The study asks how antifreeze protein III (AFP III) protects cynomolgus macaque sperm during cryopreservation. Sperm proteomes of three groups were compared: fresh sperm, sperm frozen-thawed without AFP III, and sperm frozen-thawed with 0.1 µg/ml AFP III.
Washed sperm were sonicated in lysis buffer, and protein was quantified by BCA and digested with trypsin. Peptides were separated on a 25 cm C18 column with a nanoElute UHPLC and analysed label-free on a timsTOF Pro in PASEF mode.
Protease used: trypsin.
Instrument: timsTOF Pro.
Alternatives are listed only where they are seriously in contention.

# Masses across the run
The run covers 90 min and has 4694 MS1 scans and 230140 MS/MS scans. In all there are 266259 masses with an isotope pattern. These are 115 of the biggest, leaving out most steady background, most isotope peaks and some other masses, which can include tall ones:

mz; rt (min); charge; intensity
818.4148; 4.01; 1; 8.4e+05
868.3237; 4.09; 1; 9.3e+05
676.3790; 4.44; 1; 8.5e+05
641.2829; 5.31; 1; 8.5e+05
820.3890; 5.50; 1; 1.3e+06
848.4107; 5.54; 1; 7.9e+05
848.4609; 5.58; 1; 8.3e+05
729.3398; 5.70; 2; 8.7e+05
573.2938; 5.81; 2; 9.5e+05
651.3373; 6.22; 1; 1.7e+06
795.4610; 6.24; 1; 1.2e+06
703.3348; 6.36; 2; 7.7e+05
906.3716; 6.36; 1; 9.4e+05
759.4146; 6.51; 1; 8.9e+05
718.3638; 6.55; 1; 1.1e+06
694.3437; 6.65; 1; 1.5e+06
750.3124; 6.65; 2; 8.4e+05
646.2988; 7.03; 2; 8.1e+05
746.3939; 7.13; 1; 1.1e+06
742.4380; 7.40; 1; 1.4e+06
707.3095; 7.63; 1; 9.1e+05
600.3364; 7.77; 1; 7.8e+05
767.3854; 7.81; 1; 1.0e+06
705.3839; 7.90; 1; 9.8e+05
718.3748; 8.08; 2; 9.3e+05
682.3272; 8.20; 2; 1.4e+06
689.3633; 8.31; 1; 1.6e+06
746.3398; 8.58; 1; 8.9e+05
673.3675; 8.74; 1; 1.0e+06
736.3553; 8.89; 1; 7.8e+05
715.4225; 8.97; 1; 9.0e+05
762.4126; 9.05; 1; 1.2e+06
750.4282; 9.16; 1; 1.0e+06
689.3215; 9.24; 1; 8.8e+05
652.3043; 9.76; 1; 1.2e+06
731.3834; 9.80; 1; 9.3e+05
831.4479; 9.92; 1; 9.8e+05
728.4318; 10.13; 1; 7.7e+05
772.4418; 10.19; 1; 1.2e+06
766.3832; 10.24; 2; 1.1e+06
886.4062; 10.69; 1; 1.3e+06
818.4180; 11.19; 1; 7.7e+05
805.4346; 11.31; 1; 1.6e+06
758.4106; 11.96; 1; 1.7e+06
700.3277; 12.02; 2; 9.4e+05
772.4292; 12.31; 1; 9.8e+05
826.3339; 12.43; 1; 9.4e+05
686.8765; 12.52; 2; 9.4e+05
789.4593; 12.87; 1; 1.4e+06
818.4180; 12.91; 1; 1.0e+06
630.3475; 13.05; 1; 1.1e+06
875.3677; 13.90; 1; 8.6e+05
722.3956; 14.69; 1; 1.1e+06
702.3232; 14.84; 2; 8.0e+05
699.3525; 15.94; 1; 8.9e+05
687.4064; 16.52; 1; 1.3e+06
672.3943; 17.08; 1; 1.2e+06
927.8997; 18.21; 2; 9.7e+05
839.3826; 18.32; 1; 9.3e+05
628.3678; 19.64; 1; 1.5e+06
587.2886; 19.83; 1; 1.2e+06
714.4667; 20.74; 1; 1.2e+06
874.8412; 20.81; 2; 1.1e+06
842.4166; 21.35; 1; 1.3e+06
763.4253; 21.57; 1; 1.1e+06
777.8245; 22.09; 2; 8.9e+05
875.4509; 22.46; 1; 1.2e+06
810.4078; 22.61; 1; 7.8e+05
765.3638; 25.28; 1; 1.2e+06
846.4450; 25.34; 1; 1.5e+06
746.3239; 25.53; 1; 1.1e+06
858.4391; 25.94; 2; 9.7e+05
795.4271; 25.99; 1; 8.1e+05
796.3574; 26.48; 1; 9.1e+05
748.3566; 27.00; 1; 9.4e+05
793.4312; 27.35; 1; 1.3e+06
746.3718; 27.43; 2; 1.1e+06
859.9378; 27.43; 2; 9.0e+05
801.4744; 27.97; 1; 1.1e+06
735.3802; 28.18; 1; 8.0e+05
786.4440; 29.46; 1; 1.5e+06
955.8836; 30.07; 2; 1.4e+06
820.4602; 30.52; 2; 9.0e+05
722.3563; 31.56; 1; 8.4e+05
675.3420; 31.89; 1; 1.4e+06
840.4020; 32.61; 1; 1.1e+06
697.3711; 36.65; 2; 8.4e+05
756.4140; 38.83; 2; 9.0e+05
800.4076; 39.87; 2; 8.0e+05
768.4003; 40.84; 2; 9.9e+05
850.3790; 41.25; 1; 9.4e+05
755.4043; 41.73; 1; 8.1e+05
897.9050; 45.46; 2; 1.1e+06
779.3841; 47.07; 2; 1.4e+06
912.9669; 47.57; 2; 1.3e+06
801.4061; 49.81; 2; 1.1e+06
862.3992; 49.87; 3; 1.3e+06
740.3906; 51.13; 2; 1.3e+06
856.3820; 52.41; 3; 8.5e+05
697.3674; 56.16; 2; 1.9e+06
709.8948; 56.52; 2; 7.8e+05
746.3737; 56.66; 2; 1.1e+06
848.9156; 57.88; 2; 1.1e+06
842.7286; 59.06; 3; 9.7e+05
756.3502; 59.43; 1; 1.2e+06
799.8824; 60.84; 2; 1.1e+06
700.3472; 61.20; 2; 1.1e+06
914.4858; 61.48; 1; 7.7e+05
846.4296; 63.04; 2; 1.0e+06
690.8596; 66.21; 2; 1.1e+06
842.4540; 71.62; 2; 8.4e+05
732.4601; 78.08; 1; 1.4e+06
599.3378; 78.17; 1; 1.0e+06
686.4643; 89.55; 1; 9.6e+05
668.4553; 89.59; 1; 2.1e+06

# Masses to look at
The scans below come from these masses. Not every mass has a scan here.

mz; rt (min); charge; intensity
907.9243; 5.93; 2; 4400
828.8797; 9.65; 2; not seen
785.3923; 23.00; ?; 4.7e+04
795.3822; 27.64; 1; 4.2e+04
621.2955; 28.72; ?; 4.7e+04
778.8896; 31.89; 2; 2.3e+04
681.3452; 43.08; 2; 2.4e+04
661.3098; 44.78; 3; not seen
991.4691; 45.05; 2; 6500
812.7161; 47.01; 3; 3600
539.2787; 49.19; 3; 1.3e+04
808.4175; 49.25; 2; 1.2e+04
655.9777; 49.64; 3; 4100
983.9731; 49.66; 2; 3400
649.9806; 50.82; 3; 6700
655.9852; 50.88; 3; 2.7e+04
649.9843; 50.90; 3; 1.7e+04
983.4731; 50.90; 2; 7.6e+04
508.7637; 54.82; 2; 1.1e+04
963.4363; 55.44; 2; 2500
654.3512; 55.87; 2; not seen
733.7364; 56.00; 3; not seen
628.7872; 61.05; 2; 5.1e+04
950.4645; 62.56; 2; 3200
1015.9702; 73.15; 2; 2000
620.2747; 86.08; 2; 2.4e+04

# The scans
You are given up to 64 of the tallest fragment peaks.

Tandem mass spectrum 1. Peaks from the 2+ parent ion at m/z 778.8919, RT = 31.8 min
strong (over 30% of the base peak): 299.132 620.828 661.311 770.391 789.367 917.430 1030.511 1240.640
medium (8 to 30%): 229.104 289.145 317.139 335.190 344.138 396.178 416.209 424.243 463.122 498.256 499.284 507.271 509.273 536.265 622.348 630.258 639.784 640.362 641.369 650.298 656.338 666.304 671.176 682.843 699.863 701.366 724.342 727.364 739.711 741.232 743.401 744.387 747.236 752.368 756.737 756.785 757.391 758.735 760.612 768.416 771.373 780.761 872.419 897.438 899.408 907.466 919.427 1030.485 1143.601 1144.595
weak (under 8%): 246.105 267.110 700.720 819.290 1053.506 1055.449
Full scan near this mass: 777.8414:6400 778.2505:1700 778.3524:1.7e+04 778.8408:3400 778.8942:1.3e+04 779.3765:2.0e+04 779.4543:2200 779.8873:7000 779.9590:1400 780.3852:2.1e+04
Assignments: y3 (335.19); y4 (498.26); y5 (661.31); y6 (789.37); y7 (917.43); y8 (1030.51); y9 (1143.60); y10 (1240.64); y10++ (620.83); y11++ (656.34); y12++ (699.86); b3 (246.11); b4 (317.14); b7 (640.36); b8 (768.42); y6-H2O (771.37); y7-H2O (899.41); b4-H2O (299.13); b5-H2O (396.18); b6-H2O (509.27); b7-H2O (622.35); p-NH3++ (770.39); internal PILQQY (743.40); y9 13C (1144.60)
Candidate sequences:
  TGSAPILQQYYSTK - near certain

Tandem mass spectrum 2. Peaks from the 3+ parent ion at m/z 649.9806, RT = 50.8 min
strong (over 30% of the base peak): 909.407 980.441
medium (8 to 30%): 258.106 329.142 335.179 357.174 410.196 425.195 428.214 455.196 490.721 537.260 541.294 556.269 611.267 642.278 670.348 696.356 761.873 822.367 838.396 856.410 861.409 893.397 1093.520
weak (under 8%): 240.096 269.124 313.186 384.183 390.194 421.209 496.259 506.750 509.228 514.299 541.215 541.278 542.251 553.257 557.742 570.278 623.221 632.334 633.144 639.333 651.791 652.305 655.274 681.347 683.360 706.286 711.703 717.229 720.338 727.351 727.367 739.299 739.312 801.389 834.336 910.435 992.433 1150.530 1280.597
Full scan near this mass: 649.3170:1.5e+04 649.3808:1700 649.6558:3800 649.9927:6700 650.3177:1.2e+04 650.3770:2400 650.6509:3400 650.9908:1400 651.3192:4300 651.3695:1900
Assignments: y4 (390.19); y5 (537.26); y8 (822.37); y9 (909.41); y10 (980.44); y10++ (490.72); y11 (1093.52); y12 (1150.53); b3 (357.17); b4 (428.21); b5 (541.29); b4-H2O (410.20); b8-NH3 (838.40); internal QE-H2O (240.10); internal QE (258.11); internal AIQ (313.19); internal QEA (329.14)
Candidate sequences:
  VQEAIQEGIASAT[Dehydrated]MFDGAK - likely
  VQEAIQEGIAS[Dehydrated]ATMFDGAK - long shot
Too few site-determining ions to place the modification firmly.

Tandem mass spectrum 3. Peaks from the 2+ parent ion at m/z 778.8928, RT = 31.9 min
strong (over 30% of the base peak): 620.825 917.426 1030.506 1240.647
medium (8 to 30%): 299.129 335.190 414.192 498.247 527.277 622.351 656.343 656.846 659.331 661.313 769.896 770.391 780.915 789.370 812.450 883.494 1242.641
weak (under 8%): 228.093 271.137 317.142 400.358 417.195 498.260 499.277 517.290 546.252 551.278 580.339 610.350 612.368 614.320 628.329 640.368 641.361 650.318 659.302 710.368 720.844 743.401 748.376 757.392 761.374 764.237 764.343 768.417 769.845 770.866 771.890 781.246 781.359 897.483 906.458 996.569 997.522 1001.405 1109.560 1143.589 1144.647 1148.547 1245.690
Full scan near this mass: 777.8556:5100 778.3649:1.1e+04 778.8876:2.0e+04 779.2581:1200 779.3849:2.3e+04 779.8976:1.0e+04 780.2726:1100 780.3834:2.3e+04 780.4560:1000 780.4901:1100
Same precursor as scan 1 and at about the same time. Recurring here: scan 1's y5, y6, y7, y8, y9, y10, y10++ and y11++.
Assignments: y3 (335.19); y4 (498.25); y5 (661.31); y6 (789.37); y7 (917.43); y8 (1030.51); y9 (1143.59); y10 (1240.65); y10++ (620.83); y11++ (656.34); b4 (317.14); b5 (414.19); b6 (527.28); b8 (768.42); b3-H2O (228.09); b4-H2O (299.13); b7-H2O (622.35); internal PILQQ (580.34); internal PILQQY (743.40); y11++ 13C (656.85)
Candidate sequences:
  TGSAPILQQYYSTK - near certain

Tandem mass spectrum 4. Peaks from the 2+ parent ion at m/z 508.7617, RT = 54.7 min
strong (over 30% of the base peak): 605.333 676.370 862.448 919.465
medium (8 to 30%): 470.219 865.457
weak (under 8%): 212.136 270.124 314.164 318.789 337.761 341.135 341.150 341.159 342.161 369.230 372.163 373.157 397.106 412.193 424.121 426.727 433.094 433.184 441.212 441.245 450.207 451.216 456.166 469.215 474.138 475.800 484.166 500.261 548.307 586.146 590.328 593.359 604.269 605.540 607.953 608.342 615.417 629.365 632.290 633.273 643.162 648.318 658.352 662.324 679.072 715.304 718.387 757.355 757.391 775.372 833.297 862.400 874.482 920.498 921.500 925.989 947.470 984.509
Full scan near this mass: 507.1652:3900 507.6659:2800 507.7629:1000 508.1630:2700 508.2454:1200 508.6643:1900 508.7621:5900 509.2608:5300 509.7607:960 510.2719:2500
Assignments: y4 (548.31); y5 (605.33); y6 (676.37); y7 (862.45); y8 (919.47); b3 (341.16); b4 (412.19); b5 (469.22); internal GWAG (372.16)
Candidate sequences:
  PGWAGYLPR - near certain

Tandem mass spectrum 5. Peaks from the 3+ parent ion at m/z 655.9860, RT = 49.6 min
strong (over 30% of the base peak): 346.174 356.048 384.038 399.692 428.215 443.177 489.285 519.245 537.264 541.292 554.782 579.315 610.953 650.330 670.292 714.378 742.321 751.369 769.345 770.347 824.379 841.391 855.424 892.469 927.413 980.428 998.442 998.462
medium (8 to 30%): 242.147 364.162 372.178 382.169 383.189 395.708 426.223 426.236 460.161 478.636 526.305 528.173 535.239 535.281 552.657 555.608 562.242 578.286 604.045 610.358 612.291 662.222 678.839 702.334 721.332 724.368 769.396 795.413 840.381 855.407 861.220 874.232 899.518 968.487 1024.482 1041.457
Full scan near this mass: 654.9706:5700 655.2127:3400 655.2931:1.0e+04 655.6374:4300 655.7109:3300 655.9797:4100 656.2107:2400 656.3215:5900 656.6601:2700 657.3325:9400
Assignments: y5 (537.26); y7 (769.35); y8 (840.38); y9 (927.41); y10 (998.46); b4 (428.22); b5 (541.29); b8 (855.42); b9 (968.49); y4-H2O (372.18); y5-H2O (519.25); y10-H2O (980.43)
Candidate sequences:
  VQEAIQEGIASATMFDGAK - very likely

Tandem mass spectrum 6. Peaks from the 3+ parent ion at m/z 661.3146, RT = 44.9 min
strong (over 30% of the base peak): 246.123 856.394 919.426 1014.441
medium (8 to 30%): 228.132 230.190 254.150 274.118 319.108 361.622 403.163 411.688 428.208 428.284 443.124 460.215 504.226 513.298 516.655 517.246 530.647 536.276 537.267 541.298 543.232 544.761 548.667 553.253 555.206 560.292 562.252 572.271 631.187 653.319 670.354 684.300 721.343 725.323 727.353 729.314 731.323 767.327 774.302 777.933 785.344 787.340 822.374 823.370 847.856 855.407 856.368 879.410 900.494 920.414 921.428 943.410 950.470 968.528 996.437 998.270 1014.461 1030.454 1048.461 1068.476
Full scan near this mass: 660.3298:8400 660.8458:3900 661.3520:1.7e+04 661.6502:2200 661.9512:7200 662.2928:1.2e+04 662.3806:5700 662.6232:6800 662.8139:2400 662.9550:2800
Against scan 5, the neutral mass is about 15.99 Da heavier. The peaks in common include scan 5's b4, b5, b8 and y5. Shifted by that mass: that scan's y7 to 785.34, y9 to 943.41, y10 to 1014.46.
Assignments: y5 (537.27); y6 (684.30); y7 (785.34); y8 (856.39); y9 (943.41); y10 (1014.46); y14++ (721.34); b2 (228.13); b4 (428.21); b5 (541.30); b8 (855.41); y7-H2O (767.33); y10-H2O (996.44); a5 (513.30)
Candidate sequences:
  VQEAIQEGIASATM[Oxidation]FDGAK - near certain

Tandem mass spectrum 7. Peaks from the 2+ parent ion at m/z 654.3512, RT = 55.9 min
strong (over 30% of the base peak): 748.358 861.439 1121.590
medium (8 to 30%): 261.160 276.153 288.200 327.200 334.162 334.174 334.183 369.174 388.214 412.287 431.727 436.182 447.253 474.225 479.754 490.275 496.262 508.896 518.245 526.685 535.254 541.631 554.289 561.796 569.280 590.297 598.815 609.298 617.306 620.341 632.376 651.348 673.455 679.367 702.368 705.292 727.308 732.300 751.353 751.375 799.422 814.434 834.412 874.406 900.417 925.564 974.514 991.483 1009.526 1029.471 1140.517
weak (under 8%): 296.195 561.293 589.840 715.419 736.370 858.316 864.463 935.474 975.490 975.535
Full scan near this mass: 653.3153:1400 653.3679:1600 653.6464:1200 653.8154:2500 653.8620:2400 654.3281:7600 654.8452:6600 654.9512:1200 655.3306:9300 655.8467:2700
Assignments: y2 (276.15); y3 (436.18); y4 (535.25); y6 (748.36); y7 (861.44); y8 (974.51); y9 (1121.59); y9++ (561.29); b3 (334.17); b4 (447.25); internal LNV (327.20); y9++ 13C (561.80)
Candidate sequences:
  SVFLLNVVC[Carbamidomethyl]EK - near certain

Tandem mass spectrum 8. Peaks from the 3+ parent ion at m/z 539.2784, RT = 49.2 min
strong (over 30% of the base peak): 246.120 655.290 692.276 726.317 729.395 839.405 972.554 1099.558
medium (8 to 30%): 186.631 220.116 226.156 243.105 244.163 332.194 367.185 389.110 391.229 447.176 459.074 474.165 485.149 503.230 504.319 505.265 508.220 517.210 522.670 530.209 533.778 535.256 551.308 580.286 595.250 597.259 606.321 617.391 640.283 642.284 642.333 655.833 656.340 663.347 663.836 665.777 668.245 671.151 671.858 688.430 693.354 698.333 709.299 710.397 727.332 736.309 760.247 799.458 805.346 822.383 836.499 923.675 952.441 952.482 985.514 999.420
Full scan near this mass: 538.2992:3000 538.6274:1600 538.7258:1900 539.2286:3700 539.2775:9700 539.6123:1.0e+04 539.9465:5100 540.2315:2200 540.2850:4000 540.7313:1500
Assignments: y2 (244.16); y3 (391.23); y5 (617.39); y6 (688.43); y8 (972.55); y11++ (671.86); y10-NH3++ (606.32); y11-NH3++ (663.35); a2 (246.12)
Candidate sequences:
  SWNQQHFALLFPK - near certain

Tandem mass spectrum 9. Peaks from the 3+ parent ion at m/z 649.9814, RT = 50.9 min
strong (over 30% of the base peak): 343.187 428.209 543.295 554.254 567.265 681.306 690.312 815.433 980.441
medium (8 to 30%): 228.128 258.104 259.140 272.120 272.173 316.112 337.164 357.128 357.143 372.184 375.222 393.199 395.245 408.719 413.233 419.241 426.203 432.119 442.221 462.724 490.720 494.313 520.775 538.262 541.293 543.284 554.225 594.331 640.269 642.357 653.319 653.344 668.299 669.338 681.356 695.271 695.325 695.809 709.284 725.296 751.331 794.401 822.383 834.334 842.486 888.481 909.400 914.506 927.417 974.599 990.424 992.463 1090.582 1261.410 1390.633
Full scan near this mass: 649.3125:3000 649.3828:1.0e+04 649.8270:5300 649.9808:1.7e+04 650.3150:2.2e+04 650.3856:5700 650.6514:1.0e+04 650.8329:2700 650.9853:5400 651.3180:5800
Assignments: no ion series assigned
Candidate sequences: not identified

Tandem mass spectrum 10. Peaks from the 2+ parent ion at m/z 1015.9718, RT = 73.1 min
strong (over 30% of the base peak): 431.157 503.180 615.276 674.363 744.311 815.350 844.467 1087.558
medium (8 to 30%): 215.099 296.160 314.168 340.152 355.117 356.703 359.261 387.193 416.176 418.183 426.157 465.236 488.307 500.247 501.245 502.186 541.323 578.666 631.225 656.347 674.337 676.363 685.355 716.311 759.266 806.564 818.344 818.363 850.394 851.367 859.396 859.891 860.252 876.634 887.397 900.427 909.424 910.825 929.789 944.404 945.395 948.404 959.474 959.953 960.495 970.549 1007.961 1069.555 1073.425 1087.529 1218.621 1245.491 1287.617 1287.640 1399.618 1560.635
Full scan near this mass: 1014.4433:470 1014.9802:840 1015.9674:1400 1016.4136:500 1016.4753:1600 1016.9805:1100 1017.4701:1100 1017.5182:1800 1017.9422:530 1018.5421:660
Assignments: y3 (359.26); y4 (488.31); y6 (674.36); y8 (844.47); y10 (1087.56); y12 (1287.64); y15++ (859.40); y17++ (959.47); b2 (215.10); b3 (314.17); b4 (500.25); b5 (615.28); b6 (744.31); b7 (815.35); b8 (944.40); y6-H2O (656.35); y10-H2O (1069.56); y15-H2O++ (850.39); y16-NH3++ (900.43); b3-H2O (296.16); internal WDEA (502.19); y15++ 13C (859.89)
Candidate sequences:
  [Acetyl]-ATVWDEAEQDGIGEEVLK - near certain

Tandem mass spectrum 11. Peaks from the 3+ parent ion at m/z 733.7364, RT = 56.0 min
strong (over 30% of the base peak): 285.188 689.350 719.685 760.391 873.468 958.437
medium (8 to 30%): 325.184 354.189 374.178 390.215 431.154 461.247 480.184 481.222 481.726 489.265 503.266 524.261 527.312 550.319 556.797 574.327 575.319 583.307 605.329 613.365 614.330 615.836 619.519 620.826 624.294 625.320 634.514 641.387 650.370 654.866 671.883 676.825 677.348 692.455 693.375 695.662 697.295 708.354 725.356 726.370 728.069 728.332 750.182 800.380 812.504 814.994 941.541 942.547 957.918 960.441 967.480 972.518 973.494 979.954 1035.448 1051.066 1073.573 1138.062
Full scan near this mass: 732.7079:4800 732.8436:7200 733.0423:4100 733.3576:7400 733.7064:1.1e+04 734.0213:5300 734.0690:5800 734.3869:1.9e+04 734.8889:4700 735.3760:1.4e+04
Assignments: y3 (390.22); y4 (461.25); y5 (574.33); y6 (689.35); y7 (760.39); y8 (873.47); b8 (812.50); b9 (941.54); b12++ (614.33); y11-H2O++ (556.80); y12-H2O++ (620.83); b12-H2O++ (605.33); b13-H2O++ (654.87); p-NH3+++ (728.07)
Candidate sequences:
  VAFGKPLVEQGTVLADIAQSR - very likely

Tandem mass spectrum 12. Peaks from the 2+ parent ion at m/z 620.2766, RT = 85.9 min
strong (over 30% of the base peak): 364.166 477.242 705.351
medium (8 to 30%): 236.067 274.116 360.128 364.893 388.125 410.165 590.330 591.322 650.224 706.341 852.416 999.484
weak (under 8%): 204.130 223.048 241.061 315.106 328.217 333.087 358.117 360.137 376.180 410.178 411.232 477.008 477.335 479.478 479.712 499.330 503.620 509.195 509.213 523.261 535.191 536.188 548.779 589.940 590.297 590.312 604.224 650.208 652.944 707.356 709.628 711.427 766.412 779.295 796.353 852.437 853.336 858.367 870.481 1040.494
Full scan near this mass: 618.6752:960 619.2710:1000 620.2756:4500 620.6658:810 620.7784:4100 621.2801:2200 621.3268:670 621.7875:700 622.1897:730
Assignments: y2 (204.13); y3 (364.17); y4 (477.24); y5 (590.33); y6 (705.35); y7 (852.44); y8 (999.48); y9++ (548.78); b2 (241.06); b3 (388.13); b4 (535.19); b5 (650.22); b2-H2O (223.05); b7-H2O (858.37); a3 (360.14); internal FDI (376.18); internal FFD (410.17)
Candidate sequences:
  C[Pyro-carbamidomethyl]PFFDILC[Carbamidomethyl]GK - very likely

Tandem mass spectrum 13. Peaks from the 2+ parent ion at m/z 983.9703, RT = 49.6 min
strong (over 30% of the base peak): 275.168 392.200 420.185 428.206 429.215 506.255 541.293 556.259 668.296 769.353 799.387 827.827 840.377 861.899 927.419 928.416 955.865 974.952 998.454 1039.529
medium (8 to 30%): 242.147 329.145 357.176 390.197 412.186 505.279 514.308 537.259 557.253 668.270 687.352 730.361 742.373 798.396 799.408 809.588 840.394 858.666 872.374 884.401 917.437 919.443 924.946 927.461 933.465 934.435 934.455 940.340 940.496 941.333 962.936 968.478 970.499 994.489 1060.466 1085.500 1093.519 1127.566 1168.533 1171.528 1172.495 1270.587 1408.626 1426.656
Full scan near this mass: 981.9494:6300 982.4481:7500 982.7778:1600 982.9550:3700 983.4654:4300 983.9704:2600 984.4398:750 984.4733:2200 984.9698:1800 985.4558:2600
Assignments: y3 (275.17); y4 (390.20); y5 (537.26); y6 (668.30); y7 (769.35); y8 (840.39); y9 (927.42); y10 (998.45); b3 (357.18); b4 (428.21); b5 (541.29); b7 (798.40); b10 (1039.53); y11-H2O (1093.52); y14-NH3 (1408.63); y18-H2O++ (924.95); p-NH3++ (974.95); internal GIA (242.15); internal QEA (329.15); y9 13C (928.42)
Candidate sequences:
  VQEAIQEGIASATMFDGAK as its M+1 isotope - likely
  VQEAIQ[Deamidated]EGIASATMFDGAK - long shot
A deamidated peptide is hard to tell from a heavier isotope of the unmodified one.

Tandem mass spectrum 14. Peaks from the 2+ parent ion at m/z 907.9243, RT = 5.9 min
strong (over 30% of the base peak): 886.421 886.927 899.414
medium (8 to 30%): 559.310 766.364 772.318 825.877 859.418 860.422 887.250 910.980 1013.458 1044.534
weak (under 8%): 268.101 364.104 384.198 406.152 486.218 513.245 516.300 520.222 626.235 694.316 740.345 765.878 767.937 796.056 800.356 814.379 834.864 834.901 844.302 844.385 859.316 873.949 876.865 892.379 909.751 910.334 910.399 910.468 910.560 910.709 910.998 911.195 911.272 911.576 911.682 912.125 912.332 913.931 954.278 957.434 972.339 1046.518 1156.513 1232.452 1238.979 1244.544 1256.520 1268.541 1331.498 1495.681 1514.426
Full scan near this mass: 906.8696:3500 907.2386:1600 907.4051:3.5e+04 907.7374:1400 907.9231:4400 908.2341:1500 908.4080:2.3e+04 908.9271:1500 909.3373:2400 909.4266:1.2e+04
Assignments: y5 (559.31); y8 (859.42); y10 (1044.53); b3 (384.20); b4 (513.25); b9 (1013.46); y15-NH3++ (825.88); p-NH3++ (899.41)
Candidate sequences:
  FHVEEEGKGQDPSGKK[Carbamyl] - likely
  FHVEEEGKGQDPSGK[Carbamyl]K - long shot
Too few site-determining ions to place the modification firmly.

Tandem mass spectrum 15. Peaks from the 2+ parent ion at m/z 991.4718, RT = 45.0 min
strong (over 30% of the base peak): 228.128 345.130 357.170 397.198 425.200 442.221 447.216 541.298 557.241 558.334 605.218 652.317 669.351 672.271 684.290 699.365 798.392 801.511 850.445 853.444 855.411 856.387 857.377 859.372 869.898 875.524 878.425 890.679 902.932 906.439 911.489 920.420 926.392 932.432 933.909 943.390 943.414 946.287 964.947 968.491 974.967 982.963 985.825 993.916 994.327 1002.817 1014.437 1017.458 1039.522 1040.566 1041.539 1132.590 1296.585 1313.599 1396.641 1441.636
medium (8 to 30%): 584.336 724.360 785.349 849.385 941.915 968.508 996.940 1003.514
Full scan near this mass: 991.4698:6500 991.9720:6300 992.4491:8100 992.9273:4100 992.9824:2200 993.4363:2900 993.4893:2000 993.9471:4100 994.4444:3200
Same neutral mass as scan 6, at another charge and at about the same time. Shared peaks include scan 6's b5, b8, y6, y7, y8 and y9.
Assignments: y6 (684.29); y7 (785.35); y8 (856.39); y9 (943.41); y10 (1014.44); y13 (1313.60); y14 (1441.64); b3 (357.17); b5 (541.30); b6 (669.35); b7 (798.39); b8 (855.41); b9 (968.51); b10 (1039.52); y9-NH3 (926.39); y13-NH3 (1296.59); b6-NH3 (652.32); p-NH3++ (982.96)
Candidate sequences:
  VQEAIQEGIASATM[Oxidation]FDGAK - near certain

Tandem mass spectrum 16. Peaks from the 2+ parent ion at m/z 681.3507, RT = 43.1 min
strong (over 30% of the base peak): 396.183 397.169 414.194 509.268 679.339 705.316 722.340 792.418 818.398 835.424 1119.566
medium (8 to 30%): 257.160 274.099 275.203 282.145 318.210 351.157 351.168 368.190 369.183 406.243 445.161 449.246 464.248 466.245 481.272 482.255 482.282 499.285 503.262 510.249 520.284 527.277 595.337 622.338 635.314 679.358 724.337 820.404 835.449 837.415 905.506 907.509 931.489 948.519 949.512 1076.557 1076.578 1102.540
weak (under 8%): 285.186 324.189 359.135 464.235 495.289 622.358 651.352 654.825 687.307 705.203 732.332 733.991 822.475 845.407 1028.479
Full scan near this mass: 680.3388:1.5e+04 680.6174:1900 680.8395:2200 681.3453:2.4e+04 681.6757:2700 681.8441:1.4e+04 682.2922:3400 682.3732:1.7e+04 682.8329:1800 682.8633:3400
Assignments: y2 (318.21); y3 (449.25); y4 (520.28); y5 (635.31); y6 (722.34); y7 (835.42); y10 (1119.57); b4 (414.19); b5 (527.28); y4-NH3 (503.26); y6-NH3 (705.32); y7-NH3 (818.40); y8-NH3 (931.49); y8-NH3++ (466.25); y10-NH3 (1102.54); b3-H2O (282.15); b4-H2O (396.18); b4-NH3 (397.17); b5-H2O (509.27); b5-NH3 (510.25); a5 (499.29); internal SDA (274.10)
Candidate sequences:
  EIGNIISDAMK[Carbamyl]K - likely
  EIGNIISDAMKK[Carbamyl] - long shot
Too few site-determining ions to place the modification firmly.

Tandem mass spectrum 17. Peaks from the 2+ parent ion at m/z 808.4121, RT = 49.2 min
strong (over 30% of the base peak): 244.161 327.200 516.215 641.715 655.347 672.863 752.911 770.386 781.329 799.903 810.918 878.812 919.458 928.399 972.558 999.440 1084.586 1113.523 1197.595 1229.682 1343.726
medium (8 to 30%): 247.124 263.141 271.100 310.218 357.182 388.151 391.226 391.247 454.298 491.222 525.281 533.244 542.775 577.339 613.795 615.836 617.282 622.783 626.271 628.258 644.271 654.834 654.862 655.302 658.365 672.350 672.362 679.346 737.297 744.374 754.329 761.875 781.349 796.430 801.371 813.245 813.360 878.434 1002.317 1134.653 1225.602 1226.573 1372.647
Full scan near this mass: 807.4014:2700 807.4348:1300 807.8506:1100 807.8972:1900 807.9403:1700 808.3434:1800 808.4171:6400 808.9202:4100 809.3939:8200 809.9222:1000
Same neutral mass as scan 8, at another charge and at about the same time. Recurring here: scan 8's y2, y3 and y8.
Assignments: y2 (244.16); y3 (391.23); y8 (972.56); b4 (516.22); b5 (644.27); b6 (781.33); b7 (928.40); b8 (999.44); b10 (1225.60); b8-H2O++ (491.22); p-NH3++ (799.90)
Candidate sequences:
  SWNQQHFALLFPK - near certain

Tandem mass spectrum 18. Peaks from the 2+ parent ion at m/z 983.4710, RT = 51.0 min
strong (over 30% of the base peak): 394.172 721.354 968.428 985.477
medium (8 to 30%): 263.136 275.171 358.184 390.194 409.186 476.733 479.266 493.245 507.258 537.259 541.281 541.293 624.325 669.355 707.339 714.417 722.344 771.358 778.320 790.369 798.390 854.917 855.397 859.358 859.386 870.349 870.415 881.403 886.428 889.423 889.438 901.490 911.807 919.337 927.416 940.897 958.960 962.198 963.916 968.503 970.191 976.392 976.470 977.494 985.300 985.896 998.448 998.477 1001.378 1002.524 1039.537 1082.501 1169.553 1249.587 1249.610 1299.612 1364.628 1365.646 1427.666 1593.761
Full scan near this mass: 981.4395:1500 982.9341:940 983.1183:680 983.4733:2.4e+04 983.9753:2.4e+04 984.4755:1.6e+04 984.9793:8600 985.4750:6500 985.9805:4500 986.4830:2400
The same neutral mass as scan 5, at another charge. Recurring here: scan 5's b5, b9, y5, y9 and y10.
Assignments: y3 (275.17); y4 (390.19); y5 (537.26); y9 (927.42); y10 (998.45); b5 (541.29); b6 (669.36); b7 (798.39); b8 (855.40); b9 (968.50); b10 (1039.54)
Candidate sequences:
  VQEAIQEGIASATMFDGAK - very likely

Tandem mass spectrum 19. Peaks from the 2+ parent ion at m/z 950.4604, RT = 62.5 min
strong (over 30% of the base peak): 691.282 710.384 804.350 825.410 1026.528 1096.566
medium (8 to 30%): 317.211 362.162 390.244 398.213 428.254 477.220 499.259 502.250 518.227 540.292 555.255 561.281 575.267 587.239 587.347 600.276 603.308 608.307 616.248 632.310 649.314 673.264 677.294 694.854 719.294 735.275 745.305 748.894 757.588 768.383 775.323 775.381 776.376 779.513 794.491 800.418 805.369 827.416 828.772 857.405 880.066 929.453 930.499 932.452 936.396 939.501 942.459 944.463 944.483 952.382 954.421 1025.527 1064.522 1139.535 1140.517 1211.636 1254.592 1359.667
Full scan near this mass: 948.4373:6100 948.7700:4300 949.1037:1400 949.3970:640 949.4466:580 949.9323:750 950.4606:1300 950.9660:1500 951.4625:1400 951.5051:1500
Assignments: y4 (428.25); y7 (710.38); y8 (825.41); y10 (1025.53); y11 (1096.57); b6 (691.28); b7 (804.35); y15-H2O++ (776.38); b6-H2O (673.26); b8-H2O (857.41)
Candidate sequences:
  GLC[Carbamidomethyl]SSWLASLDPGQGPVR - very likely

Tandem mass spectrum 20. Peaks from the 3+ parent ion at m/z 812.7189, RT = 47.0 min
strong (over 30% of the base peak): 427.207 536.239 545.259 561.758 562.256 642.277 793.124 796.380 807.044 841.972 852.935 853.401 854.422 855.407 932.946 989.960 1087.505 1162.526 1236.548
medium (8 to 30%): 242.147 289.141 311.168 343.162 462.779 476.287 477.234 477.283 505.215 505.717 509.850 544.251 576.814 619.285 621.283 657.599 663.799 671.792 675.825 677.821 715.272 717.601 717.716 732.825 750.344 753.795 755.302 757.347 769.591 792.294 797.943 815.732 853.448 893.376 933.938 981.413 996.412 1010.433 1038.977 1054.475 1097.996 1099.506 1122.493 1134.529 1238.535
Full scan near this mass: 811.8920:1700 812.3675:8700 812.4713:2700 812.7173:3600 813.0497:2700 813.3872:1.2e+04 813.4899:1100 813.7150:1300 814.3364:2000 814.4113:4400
Assignments: y7++ (343.16); y9 (853.40); y9++ (427.21); y11 (1087.51); y11++ (544.25); y18++ (989.96); y19++ (1054.48); y20++ (1098.00); b3 (242.15); b10 (1122.49); b11 (1236.55); b4-H2O (311.17); b7-H2O (715.27); p-NH3+++ (807.04)
Candidate sequences:
  IGASEDC[Carbamidomethyl]LYLNIYAPAHADAGSK - very likely

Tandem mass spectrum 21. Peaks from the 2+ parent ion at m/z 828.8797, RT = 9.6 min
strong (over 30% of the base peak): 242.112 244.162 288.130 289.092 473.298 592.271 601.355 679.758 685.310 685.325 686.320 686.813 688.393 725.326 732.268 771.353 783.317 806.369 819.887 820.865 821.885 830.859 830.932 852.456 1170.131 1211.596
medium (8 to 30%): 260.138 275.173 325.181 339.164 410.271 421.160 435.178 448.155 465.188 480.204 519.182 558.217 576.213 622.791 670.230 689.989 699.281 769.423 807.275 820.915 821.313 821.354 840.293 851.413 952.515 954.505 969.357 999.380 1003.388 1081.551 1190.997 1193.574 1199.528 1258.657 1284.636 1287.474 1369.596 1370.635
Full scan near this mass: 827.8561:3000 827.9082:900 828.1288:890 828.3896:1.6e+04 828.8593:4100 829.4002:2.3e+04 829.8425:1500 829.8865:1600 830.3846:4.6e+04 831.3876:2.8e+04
Assignments: y2 (244.16); y4 (473.30); y5 (601.36); y6 (688.39); y8 (952.52); y9 (1081.55); y11++ (685.33); b2 (288.13); b3 (448.16); b4 (576.21); b7 (969.36); b4-H2O (558.22); a2 (260.14); p-H2O++ (819.89)
Candidate sequences:
  TWC[Carbamidomethyl]QETYSQTKPK - near certain

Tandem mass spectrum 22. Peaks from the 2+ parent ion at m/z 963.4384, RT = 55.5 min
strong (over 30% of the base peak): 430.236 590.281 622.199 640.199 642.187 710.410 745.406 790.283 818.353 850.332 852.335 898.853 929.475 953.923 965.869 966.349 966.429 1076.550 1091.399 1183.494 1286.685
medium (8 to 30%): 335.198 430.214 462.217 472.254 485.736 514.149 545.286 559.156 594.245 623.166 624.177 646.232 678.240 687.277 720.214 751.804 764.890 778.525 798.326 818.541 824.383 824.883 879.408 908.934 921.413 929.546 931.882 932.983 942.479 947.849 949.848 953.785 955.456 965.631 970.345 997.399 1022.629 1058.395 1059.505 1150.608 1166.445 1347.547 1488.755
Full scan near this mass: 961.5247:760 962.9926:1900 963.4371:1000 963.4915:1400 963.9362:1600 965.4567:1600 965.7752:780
Assignments: y3 (430.24); y8 (929.48); y9 (1076.55); y11 (1286.69); b5 (640.20); b7 (850.33); b8 (997.40); y9-NH3 (1059.51); b5-NH3 (623.17); internal NPLF (472.25)
Candidate sequences:
  YDC[Carbamidomethyl]SNPLFGQTVNPWK - toss-up

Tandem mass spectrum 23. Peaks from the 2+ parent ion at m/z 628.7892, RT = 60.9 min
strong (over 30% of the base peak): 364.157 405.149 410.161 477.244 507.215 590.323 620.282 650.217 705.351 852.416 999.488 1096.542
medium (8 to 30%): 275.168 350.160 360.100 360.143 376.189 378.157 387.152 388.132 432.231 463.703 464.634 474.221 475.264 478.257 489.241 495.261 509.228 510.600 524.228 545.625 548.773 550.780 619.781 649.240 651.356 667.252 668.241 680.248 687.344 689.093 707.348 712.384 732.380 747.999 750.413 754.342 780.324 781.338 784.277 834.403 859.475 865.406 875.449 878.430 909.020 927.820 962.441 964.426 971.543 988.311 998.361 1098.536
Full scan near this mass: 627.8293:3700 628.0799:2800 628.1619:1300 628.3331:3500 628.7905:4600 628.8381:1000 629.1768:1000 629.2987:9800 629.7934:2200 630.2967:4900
Against scan 12, this peptide measures about 17.03 Da heavier. Shared peaks include that scan's y3, y4, y5, y6, y8 and y9++. Moved by the same mass: scan 12's b3 to 405.15, b5 to 667.25.
Assignments: y3 (364.16); y4 (477.24); y5 (590.32); y6 (705.35); y7 (852.42); y8 (999.49); y9 (1096.54); y9++ (548.77); b3 (405.15); b5 (667.25); b6 (780.32); y6-H2O (687.34); y7-H2O (834.40); b3-H2O (387.15); b5-H2O (649.24); p-H2O++ (619.78); p-NH3++ (620.28); internal PFFD (507.22)
Candidate sequences:
  C[Carbamidomethyl]PFFDILC[Carbamidomethyl]GK - near certain

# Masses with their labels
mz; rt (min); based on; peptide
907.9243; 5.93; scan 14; FHVEEEGKGQDPSGKK[Carbamyl] (site uncertain)
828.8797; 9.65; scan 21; TWC[Carbamidomethyl]QETYSQTKPK
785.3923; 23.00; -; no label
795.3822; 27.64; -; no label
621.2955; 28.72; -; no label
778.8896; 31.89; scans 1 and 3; TGSAPILQQYYSTK
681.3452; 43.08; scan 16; EIGNIISDAMK[Carbamyl]K (site uncertain)
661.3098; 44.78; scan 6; VQEAIQEGIASATM[Oxidation]FDGAK
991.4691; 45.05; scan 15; VQEAIQEGIASATM[Oxidation]FDGAK
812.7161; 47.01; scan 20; IGASEDC[Carbamidomethyl]LYLNIYAPAHADAGSK
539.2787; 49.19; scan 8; SWNQQHFALLFPK
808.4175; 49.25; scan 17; SWNQQHFALLFPK
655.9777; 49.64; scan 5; VQEAIQEGIASATMFDGAK
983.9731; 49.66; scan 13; VQEAIQEGIASATMFDGAK as its M+1 isotope (uncertain)
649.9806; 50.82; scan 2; VQEAIQEGIASAT[Dehydrated]MFDGAK (site uncertain)
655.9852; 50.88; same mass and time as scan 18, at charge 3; VQEAIQEGIASATMFDGAK
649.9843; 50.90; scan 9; no label
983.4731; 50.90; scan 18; VQEAIQEGIASATMFDGAK
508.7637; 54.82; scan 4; PGWAGYLPR
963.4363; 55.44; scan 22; YDC[Carbamidomethyl]SNPLFGQTVNPWK (uncertain)
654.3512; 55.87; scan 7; SVFLLNVVC[Carbamidomethyl]EK
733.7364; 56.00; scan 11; VAFGKPLVEQGTVLADIAQSR
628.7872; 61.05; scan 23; C[Carbamidomethyl]PFFDILC[Carbamidomethyl]GK
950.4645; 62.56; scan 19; GLC[Carbamidomethyl]SSWLASLDPGQGPVR
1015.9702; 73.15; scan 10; [Acetyl]-ATVWDEAEQDGIGEEVLK
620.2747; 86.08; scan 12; C[Pyro-carbamidomethyl]PFFDILC[Carbamidomethyl]GK